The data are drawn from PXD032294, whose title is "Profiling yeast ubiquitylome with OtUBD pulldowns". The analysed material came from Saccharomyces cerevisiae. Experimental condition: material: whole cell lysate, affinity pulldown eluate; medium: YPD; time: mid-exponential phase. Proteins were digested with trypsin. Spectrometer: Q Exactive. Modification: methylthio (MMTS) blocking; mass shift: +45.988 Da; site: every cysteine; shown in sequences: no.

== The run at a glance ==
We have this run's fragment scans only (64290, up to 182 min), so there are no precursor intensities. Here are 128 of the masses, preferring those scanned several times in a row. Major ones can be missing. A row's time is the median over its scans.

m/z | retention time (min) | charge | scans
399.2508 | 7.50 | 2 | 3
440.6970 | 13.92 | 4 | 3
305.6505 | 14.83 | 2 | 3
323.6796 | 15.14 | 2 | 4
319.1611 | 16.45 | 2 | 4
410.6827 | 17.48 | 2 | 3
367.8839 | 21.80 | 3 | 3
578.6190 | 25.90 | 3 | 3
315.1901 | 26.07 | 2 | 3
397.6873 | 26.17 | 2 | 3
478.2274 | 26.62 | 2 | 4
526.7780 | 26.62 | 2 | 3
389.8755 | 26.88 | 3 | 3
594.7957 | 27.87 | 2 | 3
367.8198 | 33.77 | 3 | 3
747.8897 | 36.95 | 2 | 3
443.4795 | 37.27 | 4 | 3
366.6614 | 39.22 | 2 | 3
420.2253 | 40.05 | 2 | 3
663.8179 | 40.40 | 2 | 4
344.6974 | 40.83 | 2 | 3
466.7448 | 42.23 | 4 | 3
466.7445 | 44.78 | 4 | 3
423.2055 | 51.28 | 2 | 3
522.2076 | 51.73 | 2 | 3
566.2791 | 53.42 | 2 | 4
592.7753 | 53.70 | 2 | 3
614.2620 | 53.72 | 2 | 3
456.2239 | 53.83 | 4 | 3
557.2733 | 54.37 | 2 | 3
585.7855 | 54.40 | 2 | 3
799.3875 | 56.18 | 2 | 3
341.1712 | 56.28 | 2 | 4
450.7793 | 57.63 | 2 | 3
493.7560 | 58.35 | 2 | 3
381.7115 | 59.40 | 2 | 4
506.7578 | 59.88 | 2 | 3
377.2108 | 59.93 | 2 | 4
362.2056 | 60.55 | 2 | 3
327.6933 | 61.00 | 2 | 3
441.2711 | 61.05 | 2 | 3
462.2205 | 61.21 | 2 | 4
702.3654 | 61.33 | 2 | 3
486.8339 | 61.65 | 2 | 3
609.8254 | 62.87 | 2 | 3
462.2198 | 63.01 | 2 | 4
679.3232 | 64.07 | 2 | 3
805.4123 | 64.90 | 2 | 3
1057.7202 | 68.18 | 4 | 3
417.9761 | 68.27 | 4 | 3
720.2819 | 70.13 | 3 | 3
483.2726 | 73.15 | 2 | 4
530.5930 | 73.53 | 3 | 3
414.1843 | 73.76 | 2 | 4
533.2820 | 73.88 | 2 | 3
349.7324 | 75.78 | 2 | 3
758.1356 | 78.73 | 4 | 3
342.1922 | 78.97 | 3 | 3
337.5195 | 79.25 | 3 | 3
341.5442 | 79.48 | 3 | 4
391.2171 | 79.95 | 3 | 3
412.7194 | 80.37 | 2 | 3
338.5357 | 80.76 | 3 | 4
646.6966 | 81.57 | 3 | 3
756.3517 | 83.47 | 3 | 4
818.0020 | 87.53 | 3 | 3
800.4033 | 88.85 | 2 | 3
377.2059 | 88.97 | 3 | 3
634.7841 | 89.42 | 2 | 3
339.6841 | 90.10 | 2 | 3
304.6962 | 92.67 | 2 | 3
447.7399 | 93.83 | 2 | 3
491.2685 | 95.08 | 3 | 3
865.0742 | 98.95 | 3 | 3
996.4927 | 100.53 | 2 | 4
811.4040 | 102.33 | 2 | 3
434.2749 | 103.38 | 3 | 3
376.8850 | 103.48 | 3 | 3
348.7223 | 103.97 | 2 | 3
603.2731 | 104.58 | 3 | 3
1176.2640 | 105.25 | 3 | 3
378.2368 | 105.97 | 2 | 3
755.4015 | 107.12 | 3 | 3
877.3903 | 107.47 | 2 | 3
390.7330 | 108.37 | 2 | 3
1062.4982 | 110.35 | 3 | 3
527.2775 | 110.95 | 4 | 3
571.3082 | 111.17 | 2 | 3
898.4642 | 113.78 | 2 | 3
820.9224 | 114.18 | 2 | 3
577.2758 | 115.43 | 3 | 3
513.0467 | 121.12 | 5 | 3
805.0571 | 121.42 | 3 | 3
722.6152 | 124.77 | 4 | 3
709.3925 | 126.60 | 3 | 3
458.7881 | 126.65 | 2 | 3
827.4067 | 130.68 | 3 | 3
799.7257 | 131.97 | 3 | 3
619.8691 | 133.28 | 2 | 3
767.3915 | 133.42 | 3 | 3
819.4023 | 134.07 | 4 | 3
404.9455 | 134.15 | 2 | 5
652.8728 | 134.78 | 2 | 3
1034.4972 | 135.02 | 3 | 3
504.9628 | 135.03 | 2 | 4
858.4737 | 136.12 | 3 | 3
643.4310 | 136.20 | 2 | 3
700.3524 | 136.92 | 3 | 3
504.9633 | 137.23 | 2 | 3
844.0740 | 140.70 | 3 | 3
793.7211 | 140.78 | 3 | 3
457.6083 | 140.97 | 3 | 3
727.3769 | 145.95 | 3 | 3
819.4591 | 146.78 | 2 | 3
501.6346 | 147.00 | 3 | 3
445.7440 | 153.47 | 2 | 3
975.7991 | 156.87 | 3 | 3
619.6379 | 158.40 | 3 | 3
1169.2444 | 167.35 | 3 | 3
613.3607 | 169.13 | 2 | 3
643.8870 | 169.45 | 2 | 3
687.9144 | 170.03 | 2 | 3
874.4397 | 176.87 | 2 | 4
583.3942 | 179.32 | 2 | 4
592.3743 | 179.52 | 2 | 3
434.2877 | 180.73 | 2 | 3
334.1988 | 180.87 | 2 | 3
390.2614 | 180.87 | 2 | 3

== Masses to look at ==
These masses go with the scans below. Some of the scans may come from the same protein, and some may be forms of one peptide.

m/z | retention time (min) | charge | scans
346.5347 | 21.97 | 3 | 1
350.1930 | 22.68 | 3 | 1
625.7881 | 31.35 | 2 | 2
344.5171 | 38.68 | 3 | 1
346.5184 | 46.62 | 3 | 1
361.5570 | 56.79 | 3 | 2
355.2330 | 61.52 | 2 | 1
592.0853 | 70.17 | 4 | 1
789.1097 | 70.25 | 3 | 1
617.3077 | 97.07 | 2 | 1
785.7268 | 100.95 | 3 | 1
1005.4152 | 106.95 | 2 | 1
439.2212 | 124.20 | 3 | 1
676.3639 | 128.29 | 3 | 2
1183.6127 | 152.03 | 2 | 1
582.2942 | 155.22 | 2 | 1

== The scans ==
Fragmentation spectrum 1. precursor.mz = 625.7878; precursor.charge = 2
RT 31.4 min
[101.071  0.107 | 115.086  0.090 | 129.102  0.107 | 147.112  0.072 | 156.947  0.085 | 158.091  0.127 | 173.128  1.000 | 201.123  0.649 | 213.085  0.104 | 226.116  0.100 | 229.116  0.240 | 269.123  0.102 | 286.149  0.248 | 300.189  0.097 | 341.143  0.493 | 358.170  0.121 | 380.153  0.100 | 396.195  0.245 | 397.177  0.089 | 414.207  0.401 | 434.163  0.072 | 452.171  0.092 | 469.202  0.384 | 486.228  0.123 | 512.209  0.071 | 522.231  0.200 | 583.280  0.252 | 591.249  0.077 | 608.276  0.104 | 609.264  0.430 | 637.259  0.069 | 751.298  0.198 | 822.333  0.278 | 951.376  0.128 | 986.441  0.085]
Fragment ions: [(129.102, "y1-H2O"), (147.112, "y1"), (173.128, "a2"), (201.123, "b2"), (300.189, "b3"), (522.231, "y4"), (637.259, "y5"), (751.298, "y6"), (822.333, "y7"), (951.376, "y8"), (986.441, "y9-CH4SO")]
First choice: SIVEANN(deam)NM(ox)NK
Estimated confidence: 0.80
Other possibilities: SIVEAN(deam)NNM(ox)NK, probability 0.05; SIVEANNNM(ox)N(deam)K, probability 0.05
From: DNA-directed RNA polymerase I subunit RPA190 (RPA190, P10964)

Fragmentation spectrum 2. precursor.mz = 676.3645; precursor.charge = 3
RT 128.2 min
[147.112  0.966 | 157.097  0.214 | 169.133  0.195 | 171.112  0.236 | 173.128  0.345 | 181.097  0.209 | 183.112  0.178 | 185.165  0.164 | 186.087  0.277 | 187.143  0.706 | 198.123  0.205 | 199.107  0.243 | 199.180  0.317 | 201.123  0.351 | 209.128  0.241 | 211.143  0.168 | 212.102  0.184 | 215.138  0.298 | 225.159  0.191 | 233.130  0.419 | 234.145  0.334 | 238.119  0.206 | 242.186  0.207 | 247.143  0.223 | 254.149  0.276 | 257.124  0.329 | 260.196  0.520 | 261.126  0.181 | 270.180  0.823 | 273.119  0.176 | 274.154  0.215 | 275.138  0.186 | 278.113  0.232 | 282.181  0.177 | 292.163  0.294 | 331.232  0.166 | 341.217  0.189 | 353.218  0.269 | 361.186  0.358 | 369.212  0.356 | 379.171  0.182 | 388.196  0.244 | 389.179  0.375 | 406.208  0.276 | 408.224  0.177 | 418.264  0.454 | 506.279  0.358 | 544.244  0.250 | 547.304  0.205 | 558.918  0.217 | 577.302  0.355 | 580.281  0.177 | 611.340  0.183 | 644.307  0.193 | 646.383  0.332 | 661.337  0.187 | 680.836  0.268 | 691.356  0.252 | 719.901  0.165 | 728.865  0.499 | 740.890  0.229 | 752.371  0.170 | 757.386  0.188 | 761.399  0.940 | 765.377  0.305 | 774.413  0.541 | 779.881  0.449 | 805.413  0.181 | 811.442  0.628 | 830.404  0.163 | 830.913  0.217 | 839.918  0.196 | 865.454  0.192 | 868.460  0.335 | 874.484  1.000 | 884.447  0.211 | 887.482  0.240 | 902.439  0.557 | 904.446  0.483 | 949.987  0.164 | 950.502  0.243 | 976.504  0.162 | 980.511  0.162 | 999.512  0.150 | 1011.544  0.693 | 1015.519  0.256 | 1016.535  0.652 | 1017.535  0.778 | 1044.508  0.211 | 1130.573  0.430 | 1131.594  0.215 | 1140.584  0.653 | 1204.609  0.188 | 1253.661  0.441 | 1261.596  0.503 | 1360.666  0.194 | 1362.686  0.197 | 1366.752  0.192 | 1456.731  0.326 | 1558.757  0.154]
Fragment ions: [(147.112, "y1"), (201.123, "y4-NH3^2"), (212.102, "internal NP"), (242.186, "y2-H2O"), (260.196, "y2"), (274.154, "y5^2"), (275.138, "b2-NH3"), (278.113, "internal YN"), (292.163, "b2"), (331.232, "y3"), (369.212, "internal PSAL"), (388.196, "b3-H2O"), (389.179, "b3-NH3"), (406.208, "b3"), (418.264, "y4"), (506.279, "y9^2"), (547.304, "y5"), (577.302, "b10^2"), (611.340, "internal PSALIE"), (644.307, "b6-NH3"), (646.383, "y6"), (691.356, "b12^2"), (740.890, "b13^2"), (757.386, "b7-NH3"), (761.399, "y7"), (774.413, "b7"), (805.413, "b14^2"), (811.442, "y15^2"), (839.918, "b15-H2O^2"), (868.460, "y16^2"), (874.484, "y8"), (884.447, "b16^2"), (887.482, "b8"), (949.987, "y17^2"), (999.512, "b9-NH3"), (1011.544, "y9"), (1016.535, "b9"), (1017.535, "b9+i"), (1140.584, "y10"), (1253.661, "y11"), (1366.752, "y12")]
First choice: KYNPSALIEHLDVESALK
Estimated confidence: 0.99
From: DNA-directed RNA polymerase I subunit RPA190 (RPA190, P10964)

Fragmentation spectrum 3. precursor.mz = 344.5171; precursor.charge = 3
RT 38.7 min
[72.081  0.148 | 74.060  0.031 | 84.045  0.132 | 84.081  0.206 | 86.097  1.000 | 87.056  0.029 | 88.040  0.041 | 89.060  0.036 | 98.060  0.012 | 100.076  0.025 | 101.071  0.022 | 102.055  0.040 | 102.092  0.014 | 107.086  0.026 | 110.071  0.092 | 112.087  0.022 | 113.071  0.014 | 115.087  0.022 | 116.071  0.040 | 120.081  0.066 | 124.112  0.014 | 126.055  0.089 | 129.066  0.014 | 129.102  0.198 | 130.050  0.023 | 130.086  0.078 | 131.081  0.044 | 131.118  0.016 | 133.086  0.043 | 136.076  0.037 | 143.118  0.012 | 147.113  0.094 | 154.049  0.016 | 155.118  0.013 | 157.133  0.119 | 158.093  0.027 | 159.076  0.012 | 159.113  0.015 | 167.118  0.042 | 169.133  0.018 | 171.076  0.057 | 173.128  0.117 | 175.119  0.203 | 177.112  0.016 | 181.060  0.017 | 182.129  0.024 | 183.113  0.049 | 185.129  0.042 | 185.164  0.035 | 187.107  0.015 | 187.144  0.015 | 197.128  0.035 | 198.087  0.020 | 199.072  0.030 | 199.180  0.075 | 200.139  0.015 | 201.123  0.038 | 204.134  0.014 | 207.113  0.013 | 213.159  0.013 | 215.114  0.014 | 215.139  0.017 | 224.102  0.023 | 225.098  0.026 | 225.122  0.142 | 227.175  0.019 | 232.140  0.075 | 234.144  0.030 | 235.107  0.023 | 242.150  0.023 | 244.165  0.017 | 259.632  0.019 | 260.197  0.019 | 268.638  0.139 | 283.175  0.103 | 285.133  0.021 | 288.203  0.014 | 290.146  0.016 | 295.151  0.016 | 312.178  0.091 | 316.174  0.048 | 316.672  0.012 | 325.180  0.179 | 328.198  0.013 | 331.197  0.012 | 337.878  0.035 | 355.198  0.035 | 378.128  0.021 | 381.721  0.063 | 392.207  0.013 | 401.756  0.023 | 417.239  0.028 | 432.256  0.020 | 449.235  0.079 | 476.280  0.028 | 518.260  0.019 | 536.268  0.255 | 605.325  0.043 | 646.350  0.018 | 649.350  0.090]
Fragment ions: [(84.045, "a1"), (86.097, "imm. L/I"), (101.071, "imm. Q"), (110.071, "imm. H"), (112.087, "imm. R-NH3"), (131.081, "internal SA-CO"), (157.133, "internal AI-CO"), (158.093, "y1-NH3"), (159.076, "internal SA"), (171.076, "a2"), (173.128, "internal IS-CO"), (175.119, "y1"), (181.060, "b2-H2O"), (183.113, "internal IS-H2O"), (185.129, "internal AI"), (199.072, "b2"), (199.180, "internal II-CO"), (201.123, "internal IS"), (225.098, "internal SH"), (225.122, "y3^2"), (227.175, "internal II"), (259.632, "y4-H2O^2"), (268.638, "y4^2"), (295.151, "y2-NH3"), (312.178, "y2"), (316.174, "y5-H2O^2"), (325.180, "y5^2"), (381.721, "y6^2"), (417.239, "y7^2"), (449.235, "y3"), (518.260, "y4-H2O"), (536.268, "y4"), (649.350, "y5")]
First choice: (pyro)-QSAIISHHR
Estimated confidence: 0.99
From: DNA-directed RNA polymerase I subunit RPA190 (RPA190, P10964)

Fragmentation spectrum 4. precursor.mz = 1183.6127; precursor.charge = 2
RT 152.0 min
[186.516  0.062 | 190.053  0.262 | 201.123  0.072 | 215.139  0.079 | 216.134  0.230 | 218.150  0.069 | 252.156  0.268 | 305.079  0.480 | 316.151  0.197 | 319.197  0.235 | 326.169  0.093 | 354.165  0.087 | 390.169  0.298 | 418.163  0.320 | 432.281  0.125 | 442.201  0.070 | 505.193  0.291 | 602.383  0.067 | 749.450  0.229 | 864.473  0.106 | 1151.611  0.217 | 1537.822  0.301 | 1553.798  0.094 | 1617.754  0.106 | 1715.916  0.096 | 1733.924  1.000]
Fragment ions: [(190.053, "b1"), (201.123, "y2-NH3"), (215.139, "internal IT"), (216.134, "internal SK"), (218.150, "y2"), (305.079, "b2"), (316.151, "internal DIS"), (319.197, "y3"), (354.165, "b3-CH4SO"), (390.169, "a3"), (418.163, "b3"), (432.281, "y4"), (505.193, "b4"), (602.383, "y6"), (749.450, "y7"), (864.473, "y8"), (1151.611, "y11"), (1537.822, "y15"), (1617.754, "b15"), (1715.916, "y17-H2O"), (1733.924, "y17")]
First choice: (ac)-M(ox)DISKPVGSEITSVDFGILTAK
Estimated confidence: 0.99
From: DNA-directed RNA polymerase I subunit RPA190 (RPA190, P10964)

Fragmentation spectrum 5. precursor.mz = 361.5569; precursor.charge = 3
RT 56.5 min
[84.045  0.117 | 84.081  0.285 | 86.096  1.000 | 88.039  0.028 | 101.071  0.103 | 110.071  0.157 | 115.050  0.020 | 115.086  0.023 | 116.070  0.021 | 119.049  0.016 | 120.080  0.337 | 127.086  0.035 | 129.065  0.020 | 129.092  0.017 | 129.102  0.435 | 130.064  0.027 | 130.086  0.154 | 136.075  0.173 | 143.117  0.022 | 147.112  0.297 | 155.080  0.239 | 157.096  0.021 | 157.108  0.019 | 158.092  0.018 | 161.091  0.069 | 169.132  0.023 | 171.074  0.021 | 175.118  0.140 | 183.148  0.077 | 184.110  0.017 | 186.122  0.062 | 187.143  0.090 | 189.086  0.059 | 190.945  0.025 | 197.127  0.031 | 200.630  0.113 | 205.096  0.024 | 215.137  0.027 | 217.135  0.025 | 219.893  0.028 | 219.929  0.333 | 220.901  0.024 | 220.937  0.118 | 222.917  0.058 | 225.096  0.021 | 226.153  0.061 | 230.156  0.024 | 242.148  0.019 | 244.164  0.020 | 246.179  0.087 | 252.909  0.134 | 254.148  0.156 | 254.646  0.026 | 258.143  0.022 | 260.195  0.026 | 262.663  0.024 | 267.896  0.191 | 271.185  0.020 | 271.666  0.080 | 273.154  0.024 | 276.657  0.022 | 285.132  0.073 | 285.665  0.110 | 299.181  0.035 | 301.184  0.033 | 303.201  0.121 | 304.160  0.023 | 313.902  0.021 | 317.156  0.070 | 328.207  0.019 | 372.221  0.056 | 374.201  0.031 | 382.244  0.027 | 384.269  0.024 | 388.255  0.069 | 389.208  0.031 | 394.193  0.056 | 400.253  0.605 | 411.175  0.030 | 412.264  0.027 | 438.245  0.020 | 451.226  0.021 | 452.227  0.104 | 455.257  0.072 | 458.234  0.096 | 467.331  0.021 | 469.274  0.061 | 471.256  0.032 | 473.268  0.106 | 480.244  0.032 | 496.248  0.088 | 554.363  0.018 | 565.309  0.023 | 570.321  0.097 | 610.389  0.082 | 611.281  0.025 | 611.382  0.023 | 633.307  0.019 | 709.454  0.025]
Fragment ions: [(84.081, "imm. K-NH3"), (86.096, "imm. L/I"), (129.102, "y1-H2O"), (130.086, "y1-NH3"), (147.112, "y1"), (161.091, "a2"), (171.074, "b2-H2O"), (189.086, "b2"), (200.630, "y4^2"), (246.179, "y2"), (254.148, "internal PGV"), (273.154, "internal SGK"), (276.657, "b6-H2O^2"), (285.665, "b6^2"), (303.201, "y3"), (372.221, "internal SGKV"), (374.201, "b4"), (382.244, "y4-H2O"), (400.253, "y4"), (455.257, "b5-H2O"), (473.268, "b5"), (570.321, "b6"), (610.389, "y6"), (709.454, "y7")]
First choice: TSGKVPIPGVK
Estimated confidence: 0.99
From: DNA-directed RNA polymerase I subunit RPA190 (RPA190, P10964)

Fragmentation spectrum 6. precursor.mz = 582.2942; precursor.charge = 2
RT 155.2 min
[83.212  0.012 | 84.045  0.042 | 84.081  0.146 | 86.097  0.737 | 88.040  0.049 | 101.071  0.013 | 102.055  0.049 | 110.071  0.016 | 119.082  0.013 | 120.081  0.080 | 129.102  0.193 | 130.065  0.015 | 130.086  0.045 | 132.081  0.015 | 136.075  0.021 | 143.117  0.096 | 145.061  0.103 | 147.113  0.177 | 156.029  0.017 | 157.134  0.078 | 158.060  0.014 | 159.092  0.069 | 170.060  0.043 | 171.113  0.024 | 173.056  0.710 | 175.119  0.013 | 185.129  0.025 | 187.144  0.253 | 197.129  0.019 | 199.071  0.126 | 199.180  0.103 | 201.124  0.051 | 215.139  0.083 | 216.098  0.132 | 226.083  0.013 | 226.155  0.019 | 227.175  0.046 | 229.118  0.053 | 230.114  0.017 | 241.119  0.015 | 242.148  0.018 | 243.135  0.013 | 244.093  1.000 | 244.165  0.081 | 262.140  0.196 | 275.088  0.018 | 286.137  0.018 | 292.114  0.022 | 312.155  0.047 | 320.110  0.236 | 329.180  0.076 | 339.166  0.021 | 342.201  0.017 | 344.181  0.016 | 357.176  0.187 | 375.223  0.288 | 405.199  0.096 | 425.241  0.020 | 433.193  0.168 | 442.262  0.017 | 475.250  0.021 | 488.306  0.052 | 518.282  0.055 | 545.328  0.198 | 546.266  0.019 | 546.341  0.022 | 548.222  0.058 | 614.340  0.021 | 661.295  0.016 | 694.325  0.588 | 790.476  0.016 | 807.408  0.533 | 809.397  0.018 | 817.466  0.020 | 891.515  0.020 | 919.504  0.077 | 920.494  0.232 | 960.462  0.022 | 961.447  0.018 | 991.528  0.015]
Fragment ions: [(84.081, "imm. K-NH3"), (86.097, "imm. L/I"), (88.040, "a1"), (129.102, "y1-H2O"), (130.086, "y1-NH3"), (143.117, "internal GI-CO"), (145.061, "a2"), (147.113, "y1"), (157.134, "internal AL-CO"), (171.113, "internal GI"), (173.056, "b2"), (185.129, "internal AL"), (199.180, "internal LL-CO"), (201.124, "internal LD-CO"), (216.098, "a3"), (226.083, "b3-H2O"), (227.175, "internal LL"), (229.118, "internal LD"), (242.148, "internal GAL"), (244.093, "b3"), (262.140, "y2"), (320.110, "internal LCG"), (329.180, "a4"), (339.166, "b4-H2O"), (342.201, "internal ILD"), (357.176, "b4"), (375.223, "y3"), (433.193, "internal LLCG"), (488.306, "y4"), (545.328, "y5"), (694.325, "y6"), (807.408, "y7"), (920.494, "y8"), (991.528, "y9")]
First choice: DGALLCGILDK
Estimated confidence: 0.99
From: DNA-directed RNA polymerase I subunit RPA190 (RPA190, P10964)

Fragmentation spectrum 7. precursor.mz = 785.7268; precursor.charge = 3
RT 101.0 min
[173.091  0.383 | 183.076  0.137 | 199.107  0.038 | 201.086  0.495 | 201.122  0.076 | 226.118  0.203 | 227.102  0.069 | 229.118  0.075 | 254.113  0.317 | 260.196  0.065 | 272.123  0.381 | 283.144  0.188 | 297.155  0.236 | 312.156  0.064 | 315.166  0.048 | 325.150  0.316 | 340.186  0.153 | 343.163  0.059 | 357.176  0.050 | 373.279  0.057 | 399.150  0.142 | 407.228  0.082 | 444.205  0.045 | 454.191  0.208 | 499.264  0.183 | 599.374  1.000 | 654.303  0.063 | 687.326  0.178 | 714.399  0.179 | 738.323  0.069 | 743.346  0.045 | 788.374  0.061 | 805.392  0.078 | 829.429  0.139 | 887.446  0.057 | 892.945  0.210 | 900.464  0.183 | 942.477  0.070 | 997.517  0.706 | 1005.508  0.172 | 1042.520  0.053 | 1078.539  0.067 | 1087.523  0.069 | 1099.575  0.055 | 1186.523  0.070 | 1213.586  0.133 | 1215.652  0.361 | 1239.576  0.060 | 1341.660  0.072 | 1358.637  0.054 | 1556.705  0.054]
Fragment ions: [(173.091, "a2"), (183.076, "b2-H2O"), (199.107, "internal TP"), (201.086, "b2"), (201.122, "internal VT"), (227.102, "internal PE"), (229.118, "internal EV"), (254.113, "b3-H2O"), (260.196, "y2"), (272.123, "b3"), (315.166, "a4"), (325.150, "b4-H2O"), (340.186, "internal PEL"), (343.163, "b4"), (373.279, "y3"), (399.150, "internal PADD"), (444.205, "internal EVTN"), (454.191, "b5-H2O"), (499.264, "y9^2"), (599.374, "y5"), (654.303, "b7-H2O"), (714.399, "y6"), (829.429, "y7"), (892.945, "y16^2"), (900.464, "y8"), (942.477, "y17^2"), (997.517, "y9"), (1042.520, "y19^2"), (1213.586, "y11"), (1239.576, "b12-H2O"), (1358.637, "b13")]
First choice: EAAAEVTNLDKDTPADDPELLK
Estimated confidence: 0.99
From: DNA-directed RNA polymerase I subunit RPA190 (RPA190, P10964)

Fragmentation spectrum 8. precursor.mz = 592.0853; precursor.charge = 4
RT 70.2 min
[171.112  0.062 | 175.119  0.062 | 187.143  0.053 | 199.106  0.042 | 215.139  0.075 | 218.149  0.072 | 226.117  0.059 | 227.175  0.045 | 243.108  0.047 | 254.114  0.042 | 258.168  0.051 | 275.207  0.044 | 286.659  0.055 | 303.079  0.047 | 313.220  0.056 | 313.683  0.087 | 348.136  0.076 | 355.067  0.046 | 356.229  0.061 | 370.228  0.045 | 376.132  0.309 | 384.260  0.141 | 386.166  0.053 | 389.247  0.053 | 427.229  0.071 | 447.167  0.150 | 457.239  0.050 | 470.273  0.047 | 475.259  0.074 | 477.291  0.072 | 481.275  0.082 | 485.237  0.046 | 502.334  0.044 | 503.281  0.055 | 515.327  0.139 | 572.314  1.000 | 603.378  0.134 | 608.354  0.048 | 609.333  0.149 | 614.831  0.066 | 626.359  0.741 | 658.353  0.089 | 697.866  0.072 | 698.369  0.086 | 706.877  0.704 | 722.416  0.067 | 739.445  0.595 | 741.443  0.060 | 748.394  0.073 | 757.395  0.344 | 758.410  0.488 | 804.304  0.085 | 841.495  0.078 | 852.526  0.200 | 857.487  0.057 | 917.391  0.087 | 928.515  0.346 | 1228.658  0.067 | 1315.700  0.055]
Fragment ions: [(171.112, "internal TP-CO"), (187.143, "internal LT-CO"), (199.106, "internal TP"), (215.139, "internal LT"), (227.175, "internal LL"), (243.108, "internal NQ"), (275.207, "y2"), (313.220, "b3"), (313.683, "b6^2"), (356.229, "internal LNK"), (370.228, "b7^2"), (384.260, "b4"), (386.166, "internal PSSN"), (389.247, "y3"), (427.229, "internal LANQ"), (477.291, "b9^2"), (481.275, "b5-NH3"), (485.237, "internal PSSNV"), (502.334, "y4"), (603.378, "y5"), (608.354, "b6-H2O"), (609.333, "b6-NH3"), (614.831, "y11^2"), (626.359, "b6"), (658.353, "y12^2"), (697.866, "y13-H2O^2"), (698.369, "y13-NH3^2"), (706.877, "y13^2"), (722.416, "b7-NH3"), (739.445, "b7"), (748.394, "y14-H2O^2"), (757.395, "y14^2"), (841.495, "y7"), (852.526, "b8"), (928.515, "y8"), (1228.658, "y11"), (1315.700, "y12")]
First choice: KALANQLLTPSSNVSTHTLNKK
Estimated confidence: 0.99
From: DNA-directed RNA polymerase I subunit RPA190 (RPA190, P10964)

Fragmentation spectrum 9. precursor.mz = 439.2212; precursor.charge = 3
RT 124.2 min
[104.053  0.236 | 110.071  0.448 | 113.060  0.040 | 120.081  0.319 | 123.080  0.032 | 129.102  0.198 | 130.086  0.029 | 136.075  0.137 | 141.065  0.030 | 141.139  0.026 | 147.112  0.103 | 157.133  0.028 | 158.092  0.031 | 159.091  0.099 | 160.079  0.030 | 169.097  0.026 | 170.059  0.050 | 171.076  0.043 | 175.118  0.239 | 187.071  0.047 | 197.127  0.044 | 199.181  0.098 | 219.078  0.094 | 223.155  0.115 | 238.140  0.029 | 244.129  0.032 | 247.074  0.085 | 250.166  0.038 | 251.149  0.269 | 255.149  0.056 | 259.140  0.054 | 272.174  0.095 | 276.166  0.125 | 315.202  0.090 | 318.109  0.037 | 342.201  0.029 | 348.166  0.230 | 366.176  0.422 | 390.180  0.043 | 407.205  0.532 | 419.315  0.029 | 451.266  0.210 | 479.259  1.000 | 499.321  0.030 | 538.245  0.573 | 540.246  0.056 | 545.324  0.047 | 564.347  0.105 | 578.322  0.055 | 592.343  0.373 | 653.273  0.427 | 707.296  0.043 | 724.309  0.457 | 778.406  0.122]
Fragment ions: [(104.053, "imm. M"), (110.071, "imm. H"), (158.092, "y1-NH3"), (175.118, "y1"), (187.071, "internal AD"), (219.078, "internal DM-CO"), (223.155, "a2"), (247.074, "internal DM"), (251.149, "b2"), (259.140, "y2-NH3"), (276.166, "y2"), (318.109, "internal ADM"), (342.201, "internal LDL"), (348.166, "b3-H2O"), (366.176, "b3"), (390.180, "y3-NH3"), (407.205, "y3"), (451.266, "a4"), (479.259, "b4"), (538.245, "y4"), (564.347, "a5"), (592.343, "b5"), (653.273, "y5"), (724.309, "y6"), (778.406, "b7")]
First choice: HLDLIADMMTR
Estimated confidence: 0.99
From: DNA-directed RNA polymerase I subunit RPA190 (RPA190, P10964)

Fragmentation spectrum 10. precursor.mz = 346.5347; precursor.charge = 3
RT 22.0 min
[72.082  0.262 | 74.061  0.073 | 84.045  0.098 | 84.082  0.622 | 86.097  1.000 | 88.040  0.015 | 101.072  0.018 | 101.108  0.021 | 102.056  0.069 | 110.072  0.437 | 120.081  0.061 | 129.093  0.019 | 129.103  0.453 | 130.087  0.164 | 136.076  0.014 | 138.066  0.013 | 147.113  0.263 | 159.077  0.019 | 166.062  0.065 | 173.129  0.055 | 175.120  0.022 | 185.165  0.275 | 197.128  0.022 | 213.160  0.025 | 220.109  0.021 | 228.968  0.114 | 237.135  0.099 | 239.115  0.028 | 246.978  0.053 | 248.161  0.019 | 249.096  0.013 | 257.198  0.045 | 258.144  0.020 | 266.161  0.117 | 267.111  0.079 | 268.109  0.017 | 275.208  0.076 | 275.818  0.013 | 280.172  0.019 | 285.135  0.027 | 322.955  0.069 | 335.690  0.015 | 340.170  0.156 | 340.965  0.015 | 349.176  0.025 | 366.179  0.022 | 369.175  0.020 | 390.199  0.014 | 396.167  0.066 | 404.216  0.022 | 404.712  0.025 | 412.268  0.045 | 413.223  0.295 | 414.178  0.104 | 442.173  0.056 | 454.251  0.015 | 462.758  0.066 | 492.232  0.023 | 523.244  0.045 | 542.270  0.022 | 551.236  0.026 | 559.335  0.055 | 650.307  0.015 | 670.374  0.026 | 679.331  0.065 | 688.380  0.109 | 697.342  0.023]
Fragment ions: [(72.082, "imm. V"), (74.061, "y1^2"), (84.045, "imm. E-H2O"), (84.082, "imm. K-NH3"), (86.097, "imm. L/I"), (101.108, "imm. K"), (102.056, "imm. E"), (110.072, "imm. H"), (120.081, "imm. F"), (129.103, "y1-H2O"), (130.087, "y1-NH3"), (147.113, "y1"), (185.165, "a2"), (213.160, "b2"), (237.135, "internal VH"), (239.115, "internal HE-CO"), (257.198, "y2-H2O"), (266.161, "internal HK"), (267.111, "internal HE"), (275.208, "y2"), (275.818, "y6^3"), (280.172, "y4^2"), (285.135, "internal FH"), (335.690, "y5-H2O^2"), (366.179, "internal VHE"), (396.167, "internal HEF-H2O"), (404.216, "y6-H2O^2"), (404.712, "y6-NH3^2"), (412.268, "y3"), (413.223, "y6^2"), (414.178, "internal HEF"), (462.758, "y7^2"), (542.270, "internal EFHK"), (551.236, "internal HEFH"), (559.335, "y4"), (670.374, "y5-H2O"), (688.380, "y5")]
First choice: LVHEFHKK
Estimated confidence: 0.99
From: DNA-directed RNA polymerase I subunit RPA190 (RPA190, P10964)

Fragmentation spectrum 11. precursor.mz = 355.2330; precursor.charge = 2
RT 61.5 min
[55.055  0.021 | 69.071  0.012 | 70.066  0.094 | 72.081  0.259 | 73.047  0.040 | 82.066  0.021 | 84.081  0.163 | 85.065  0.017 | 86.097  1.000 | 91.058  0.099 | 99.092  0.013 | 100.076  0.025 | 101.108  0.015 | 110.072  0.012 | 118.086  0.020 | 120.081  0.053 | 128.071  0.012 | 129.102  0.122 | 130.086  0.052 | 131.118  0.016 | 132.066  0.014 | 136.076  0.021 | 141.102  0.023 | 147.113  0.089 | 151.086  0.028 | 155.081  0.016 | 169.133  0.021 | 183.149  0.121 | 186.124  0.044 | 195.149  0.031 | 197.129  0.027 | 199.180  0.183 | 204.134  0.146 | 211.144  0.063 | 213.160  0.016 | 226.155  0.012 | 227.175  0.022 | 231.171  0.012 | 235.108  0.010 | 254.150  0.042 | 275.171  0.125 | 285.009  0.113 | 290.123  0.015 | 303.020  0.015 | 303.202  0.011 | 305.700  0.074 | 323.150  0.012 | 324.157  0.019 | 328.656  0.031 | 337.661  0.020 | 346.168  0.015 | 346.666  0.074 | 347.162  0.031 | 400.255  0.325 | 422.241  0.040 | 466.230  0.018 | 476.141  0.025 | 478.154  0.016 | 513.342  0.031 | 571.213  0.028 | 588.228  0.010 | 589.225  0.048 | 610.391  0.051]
Against scan 5, the neutral mass is about 373.20 Da lighter. Shared peaks include that scan's y1, y3, y4 and y6. Moved by the same mass: that scan's b6 to 197.129 (b2 here).
Fragment ions: [(70.066, "imm. P"), (72.081, "imm. V"), (84.081, "imm. K-NH3"), (86.097, "imm. L/I"), (101.108, "imm. K"), (129.102, "y1-H2O"), (130.086, "y1-NH3"), (147.113, "y1"), (155.081, "internal PG"), (169.133, "a2"), (183.149, "internal PI-CO"), (197.129, "b2"), (211.144, "internal PI"), (254.150, "internal PGV"), (303.202, "y3"), (305.700, "y6^2"), (400.255, "y4"), (513.342, "y5"), (610.391, "y6")]
First choice: VPIPGVK
Estimated confidence: 0.95
From: DNA-directed RNA polymerase I subunit RPA190 (RPA190, P10964)

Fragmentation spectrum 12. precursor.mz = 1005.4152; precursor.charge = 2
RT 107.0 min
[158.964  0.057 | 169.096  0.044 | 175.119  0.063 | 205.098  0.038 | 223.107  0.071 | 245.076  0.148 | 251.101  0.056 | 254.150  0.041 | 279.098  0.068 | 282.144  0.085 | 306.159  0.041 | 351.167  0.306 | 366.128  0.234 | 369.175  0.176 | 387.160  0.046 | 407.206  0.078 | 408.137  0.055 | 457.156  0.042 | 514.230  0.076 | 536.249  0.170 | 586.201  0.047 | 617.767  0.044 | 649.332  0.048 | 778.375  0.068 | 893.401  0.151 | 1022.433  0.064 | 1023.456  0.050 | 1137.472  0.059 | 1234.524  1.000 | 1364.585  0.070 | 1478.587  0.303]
Fragment ions: [(175.119, "y1"), (223.107, "internal SY-CO"), (245.076, "internal DE"), (251.101, "internal SY"), (254.150, "a3"), (279.098, "internal YD"), (282.144, "b3"), (306.159, "y2"), (351.167, "b4-H2O"), (366.128, "internal SYD"), (369.175, "b4"), (407.206, "y3"), (408.137, "internal YDE"), (457.156, "internal DEPD"), (514.230, "b5-H2O"), (536.249, "y4"), (586.201, "internal PDEDE"), (617.767, "y10^2"), (649.332, "y5"), (778.375, "y6"), (893.401, "y7"), (1137.472, "y9"), (1234.524, "y10"), (1478.587, "y12")]
First choice: (pyro)-QAVSYDEPDEDEIETMR
Estimated confidence: 0.99
From: DNA-directed RNA polymerase I subunit RPA190 (RPA190, P10964)

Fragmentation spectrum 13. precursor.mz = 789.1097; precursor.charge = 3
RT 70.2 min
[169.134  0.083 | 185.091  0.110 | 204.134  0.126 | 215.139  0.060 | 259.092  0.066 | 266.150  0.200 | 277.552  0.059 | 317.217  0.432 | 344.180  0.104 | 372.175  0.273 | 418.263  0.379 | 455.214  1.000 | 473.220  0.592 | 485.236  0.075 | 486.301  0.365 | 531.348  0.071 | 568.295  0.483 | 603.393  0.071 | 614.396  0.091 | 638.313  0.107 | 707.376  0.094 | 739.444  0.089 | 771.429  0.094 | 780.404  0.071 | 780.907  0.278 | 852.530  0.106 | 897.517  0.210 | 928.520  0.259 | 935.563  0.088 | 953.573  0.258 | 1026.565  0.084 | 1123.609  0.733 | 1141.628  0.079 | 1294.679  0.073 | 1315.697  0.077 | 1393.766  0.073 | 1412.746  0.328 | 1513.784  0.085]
Same neutral mass as scan 8, in a different charge state and at about the same time. Shared peaks include that scan's b7, b8, y8 and y12.
Fragment ions: [(485.236, "internal PSSNV"), (739.444, "b7"), (852.530, "b8"), (928.520, "y8"), (935.563, "b9-H2O"), (953.573, "b9"), (1123.609, "y10-H2O"), (1141.628, "y10"), (1315.697, "y12"), (1412.746, "y13"), (1513.784, "y14")]
First choice: KALANQLLTPSSNVSTHTLNKK
Estimated confidence: 0.90
From: DNA-directed RNA polymerase I subunit RPA190 (RPA190, P10964)

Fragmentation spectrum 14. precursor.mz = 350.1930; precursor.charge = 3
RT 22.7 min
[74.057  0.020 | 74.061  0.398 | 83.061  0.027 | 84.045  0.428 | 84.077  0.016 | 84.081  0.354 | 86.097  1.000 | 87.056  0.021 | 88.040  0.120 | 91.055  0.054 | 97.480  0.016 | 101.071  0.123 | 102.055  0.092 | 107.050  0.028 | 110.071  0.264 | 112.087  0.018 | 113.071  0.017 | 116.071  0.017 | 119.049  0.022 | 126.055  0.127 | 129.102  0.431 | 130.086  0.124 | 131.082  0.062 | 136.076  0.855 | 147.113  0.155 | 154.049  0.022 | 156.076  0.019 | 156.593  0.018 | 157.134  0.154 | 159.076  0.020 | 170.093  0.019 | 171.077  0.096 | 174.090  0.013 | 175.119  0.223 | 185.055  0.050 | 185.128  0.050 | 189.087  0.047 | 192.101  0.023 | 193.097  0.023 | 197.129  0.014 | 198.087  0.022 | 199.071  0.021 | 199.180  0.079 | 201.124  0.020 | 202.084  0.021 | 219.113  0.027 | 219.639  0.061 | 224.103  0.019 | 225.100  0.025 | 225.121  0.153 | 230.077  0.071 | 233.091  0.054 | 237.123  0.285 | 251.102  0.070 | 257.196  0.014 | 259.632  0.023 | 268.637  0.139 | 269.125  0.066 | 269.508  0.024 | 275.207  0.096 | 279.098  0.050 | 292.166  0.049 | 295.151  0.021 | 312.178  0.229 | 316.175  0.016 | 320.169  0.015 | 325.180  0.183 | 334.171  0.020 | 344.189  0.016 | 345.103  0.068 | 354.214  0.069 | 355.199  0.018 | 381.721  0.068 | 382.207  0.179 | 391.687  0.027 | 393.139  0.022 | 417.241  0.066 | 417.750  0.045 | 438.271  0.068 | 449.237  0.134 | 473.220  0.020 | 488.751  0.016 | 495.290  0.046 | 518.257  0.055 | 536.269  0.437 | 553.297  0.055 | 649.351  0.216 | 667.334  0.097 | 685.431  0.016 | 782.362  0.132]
Against scan 3, this peptide measures about 17.03 Da heavier. Recurring here: scan 3's y3, y3^2, y4, y4^2, y5, y5^2, y6^2 and y7^2.
Fragment ions: [(84.045, "imm. Q-NH3"), (86.097, "imm. L/I"), (101.071, "a1"), (110.071, "imm. H"), (112.087, "imm. R-NH3"), (156.593, "y2^2"), (175.119, "y1"), (198.087, "b2-H2O"), (199.071, "b2-NH3"), (225.121, "y3^2"), (259.632, "y4-H2O^2"), (268.637, "y4^2"), (269.125, "b3-H2O"), (295.151, "y2-NH3"), (312.178, "y2"), (316.175, "y5-H2O^2"), (325.180, "y5^2"), (344.189, "precursor-H2O^3"), (381.721, "y6^2"), (382.207, "b4-H2O"), (417.241, "y7^2"), (449.237, "y3"), (495.290, "b5-H2O"), (518.257, "y4-H2O"), (536.269, "y4"), (649.351, "y5")]
First choice: QSAIISHHR
Estimated confidence: 0.99
From: DNA-directed RNA polymerase I subunit RPA190 (RPA190, P10964)

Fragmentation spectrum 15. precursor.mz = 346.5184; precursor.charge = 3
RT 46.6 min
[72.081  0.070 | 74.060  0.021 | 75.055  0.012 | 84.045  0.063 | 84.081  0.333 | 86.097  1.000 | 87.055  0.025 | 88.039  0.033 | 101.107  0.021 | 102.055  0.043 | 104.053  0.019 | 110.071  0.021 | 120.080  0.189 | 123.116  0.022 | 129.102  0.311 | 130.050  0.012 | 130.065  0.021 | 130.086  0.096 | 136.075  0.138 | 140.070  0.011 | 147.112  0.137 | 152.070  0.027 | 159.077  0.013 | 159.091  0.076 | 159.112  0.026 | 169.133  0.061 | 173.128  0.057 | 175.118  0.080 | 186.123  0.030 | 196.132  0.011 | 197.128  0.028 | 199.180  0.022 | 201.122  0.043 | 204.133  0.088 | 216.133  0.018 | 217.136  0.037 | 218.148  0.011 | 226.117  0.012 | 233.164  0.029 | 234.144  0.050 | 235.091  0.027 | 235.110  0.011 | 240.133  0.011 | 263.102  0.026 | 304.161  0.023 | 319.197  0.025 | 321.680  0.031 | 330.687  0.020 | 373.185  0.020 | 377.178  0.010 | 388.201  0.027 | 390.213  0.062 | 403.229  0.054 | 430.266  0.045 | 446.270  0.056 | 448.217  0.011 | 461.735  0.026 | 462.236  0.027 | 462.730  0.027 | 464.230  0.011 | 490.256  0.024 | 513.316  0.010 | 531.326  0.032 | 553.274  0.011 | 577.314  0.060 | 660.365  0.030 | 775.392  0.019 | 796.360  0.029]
Fragment ions: [(74.060, "y1^2"), (84.045, "imm. E-H2O"), (84.081, "imm. K-NH3"), (86.097, "imm. L/I"), (87.055, "imm. N"), (101.107, "imm. K"), (102.055, "imm. E"), (129.102, "y1-H2O"), (130.086, "y1-NH3"), (136.075, "imm. Y"), (147.112, "y1"), (159.091, "imm. W"), (186.123, "y2-H2O"), (204.133, "y2"), (373.185, "y3-NH3"), (390.213, "y3"), (462.730, "y7^2"), (553.274, "y4"), (796.360, "y6")]
First choice: IKNEYWGK
Estimated confidence: 0.99
From: DNA-directed RNA polymerase I subunit RPA190 (RPA190, P10964)

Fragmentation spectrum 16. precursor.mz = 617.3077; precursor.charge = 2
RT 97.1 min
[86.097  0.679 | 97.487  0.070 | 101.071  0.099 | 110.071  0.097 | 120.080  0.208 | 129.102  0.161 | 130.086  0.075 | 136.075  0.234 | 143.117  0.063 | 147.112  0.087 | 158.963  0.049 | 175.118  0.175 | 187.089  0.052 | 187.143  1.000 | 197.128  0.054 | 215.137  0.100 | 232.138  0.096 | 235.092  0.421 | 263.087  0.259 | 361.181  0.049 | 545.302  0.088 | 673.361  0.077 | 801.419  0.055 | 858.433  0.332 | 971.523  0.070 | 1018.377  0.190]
Fragment ions: [(86.097, "imm. L/I"), (101.071, "imm. Q"), (175.118, "y1"), (232.138, "y2"), (235.092, "a2"), (263.087, "b2"), (361.181, "y3"), (545.302, "y5"), (673.361, "y6"), (801.419, "y7"), (858.433, "y8"), (971.523, "y9")]
First choice: CLLGQQALEGR
Estimated confidence: 0.99
From: DNA-directed RNA polymerase I subunit RPA190 (RPA190, P10964)

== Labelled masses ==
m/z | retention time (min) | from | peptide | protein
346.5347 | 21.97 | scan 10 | LVHEFHKK | RPA190
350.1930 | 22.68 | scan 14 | QSAIISHHR | RPA190
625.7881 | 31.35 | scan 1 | SIVEANN(deam)NM(ox)NK (site uncertain) | RPA190
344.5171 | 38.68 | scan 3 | (pyro)-QSAIISHHR | RPA190
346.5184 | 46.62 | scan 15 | IKNEYWGK | RPA190
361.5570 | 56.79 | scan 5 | TSGKVPIPGVK | RPA190
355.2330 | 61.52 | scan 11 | VPIPGVK | RPA190
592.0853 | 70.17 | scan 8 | KALANQLLTPSSNVSTHTLNKK | RPA190
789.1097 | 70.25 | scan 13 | KALANQLLTPSSNVSTHTLNKK | RPA190
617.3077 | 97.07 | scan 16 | CLLGQQALEGR | RPA190
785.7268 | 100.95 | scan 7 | EAAAEVTNLDKDTPADDPELLK | RPA190
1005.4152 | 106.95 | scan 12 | (pyro)-QAVSYDEPDEDEIETMR | RPA190
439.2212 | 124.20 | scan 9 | HLDLIADMMTR | RPA190
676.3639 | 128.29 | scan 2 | KYNPSALIEHLDVESALK | RPA190
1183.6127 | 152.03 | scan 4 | (ac)-M(ox)DISKPVGSEITSVDFGILTAK | RPA190
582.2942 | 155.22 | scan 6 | DGALLCGILDK | RPA190

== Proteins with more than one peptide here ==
- Scans 1, 2, 3, 4, 5, 6, 7, 8, 9, 10, 11, 12, 13, 14, 15 and 16: 14 peptides of DNA-directed RNA polymerase I subunit RPA190 (RPA190, P10964). These scans cover residues 1-22, 219-226, 447-457, 555-576, 755-762, 773-783, 856-877, 945-955, 1079-1096, 1380-1396, 1431-1441, 1447-1455 and 1581-1591 of its 1664 residues.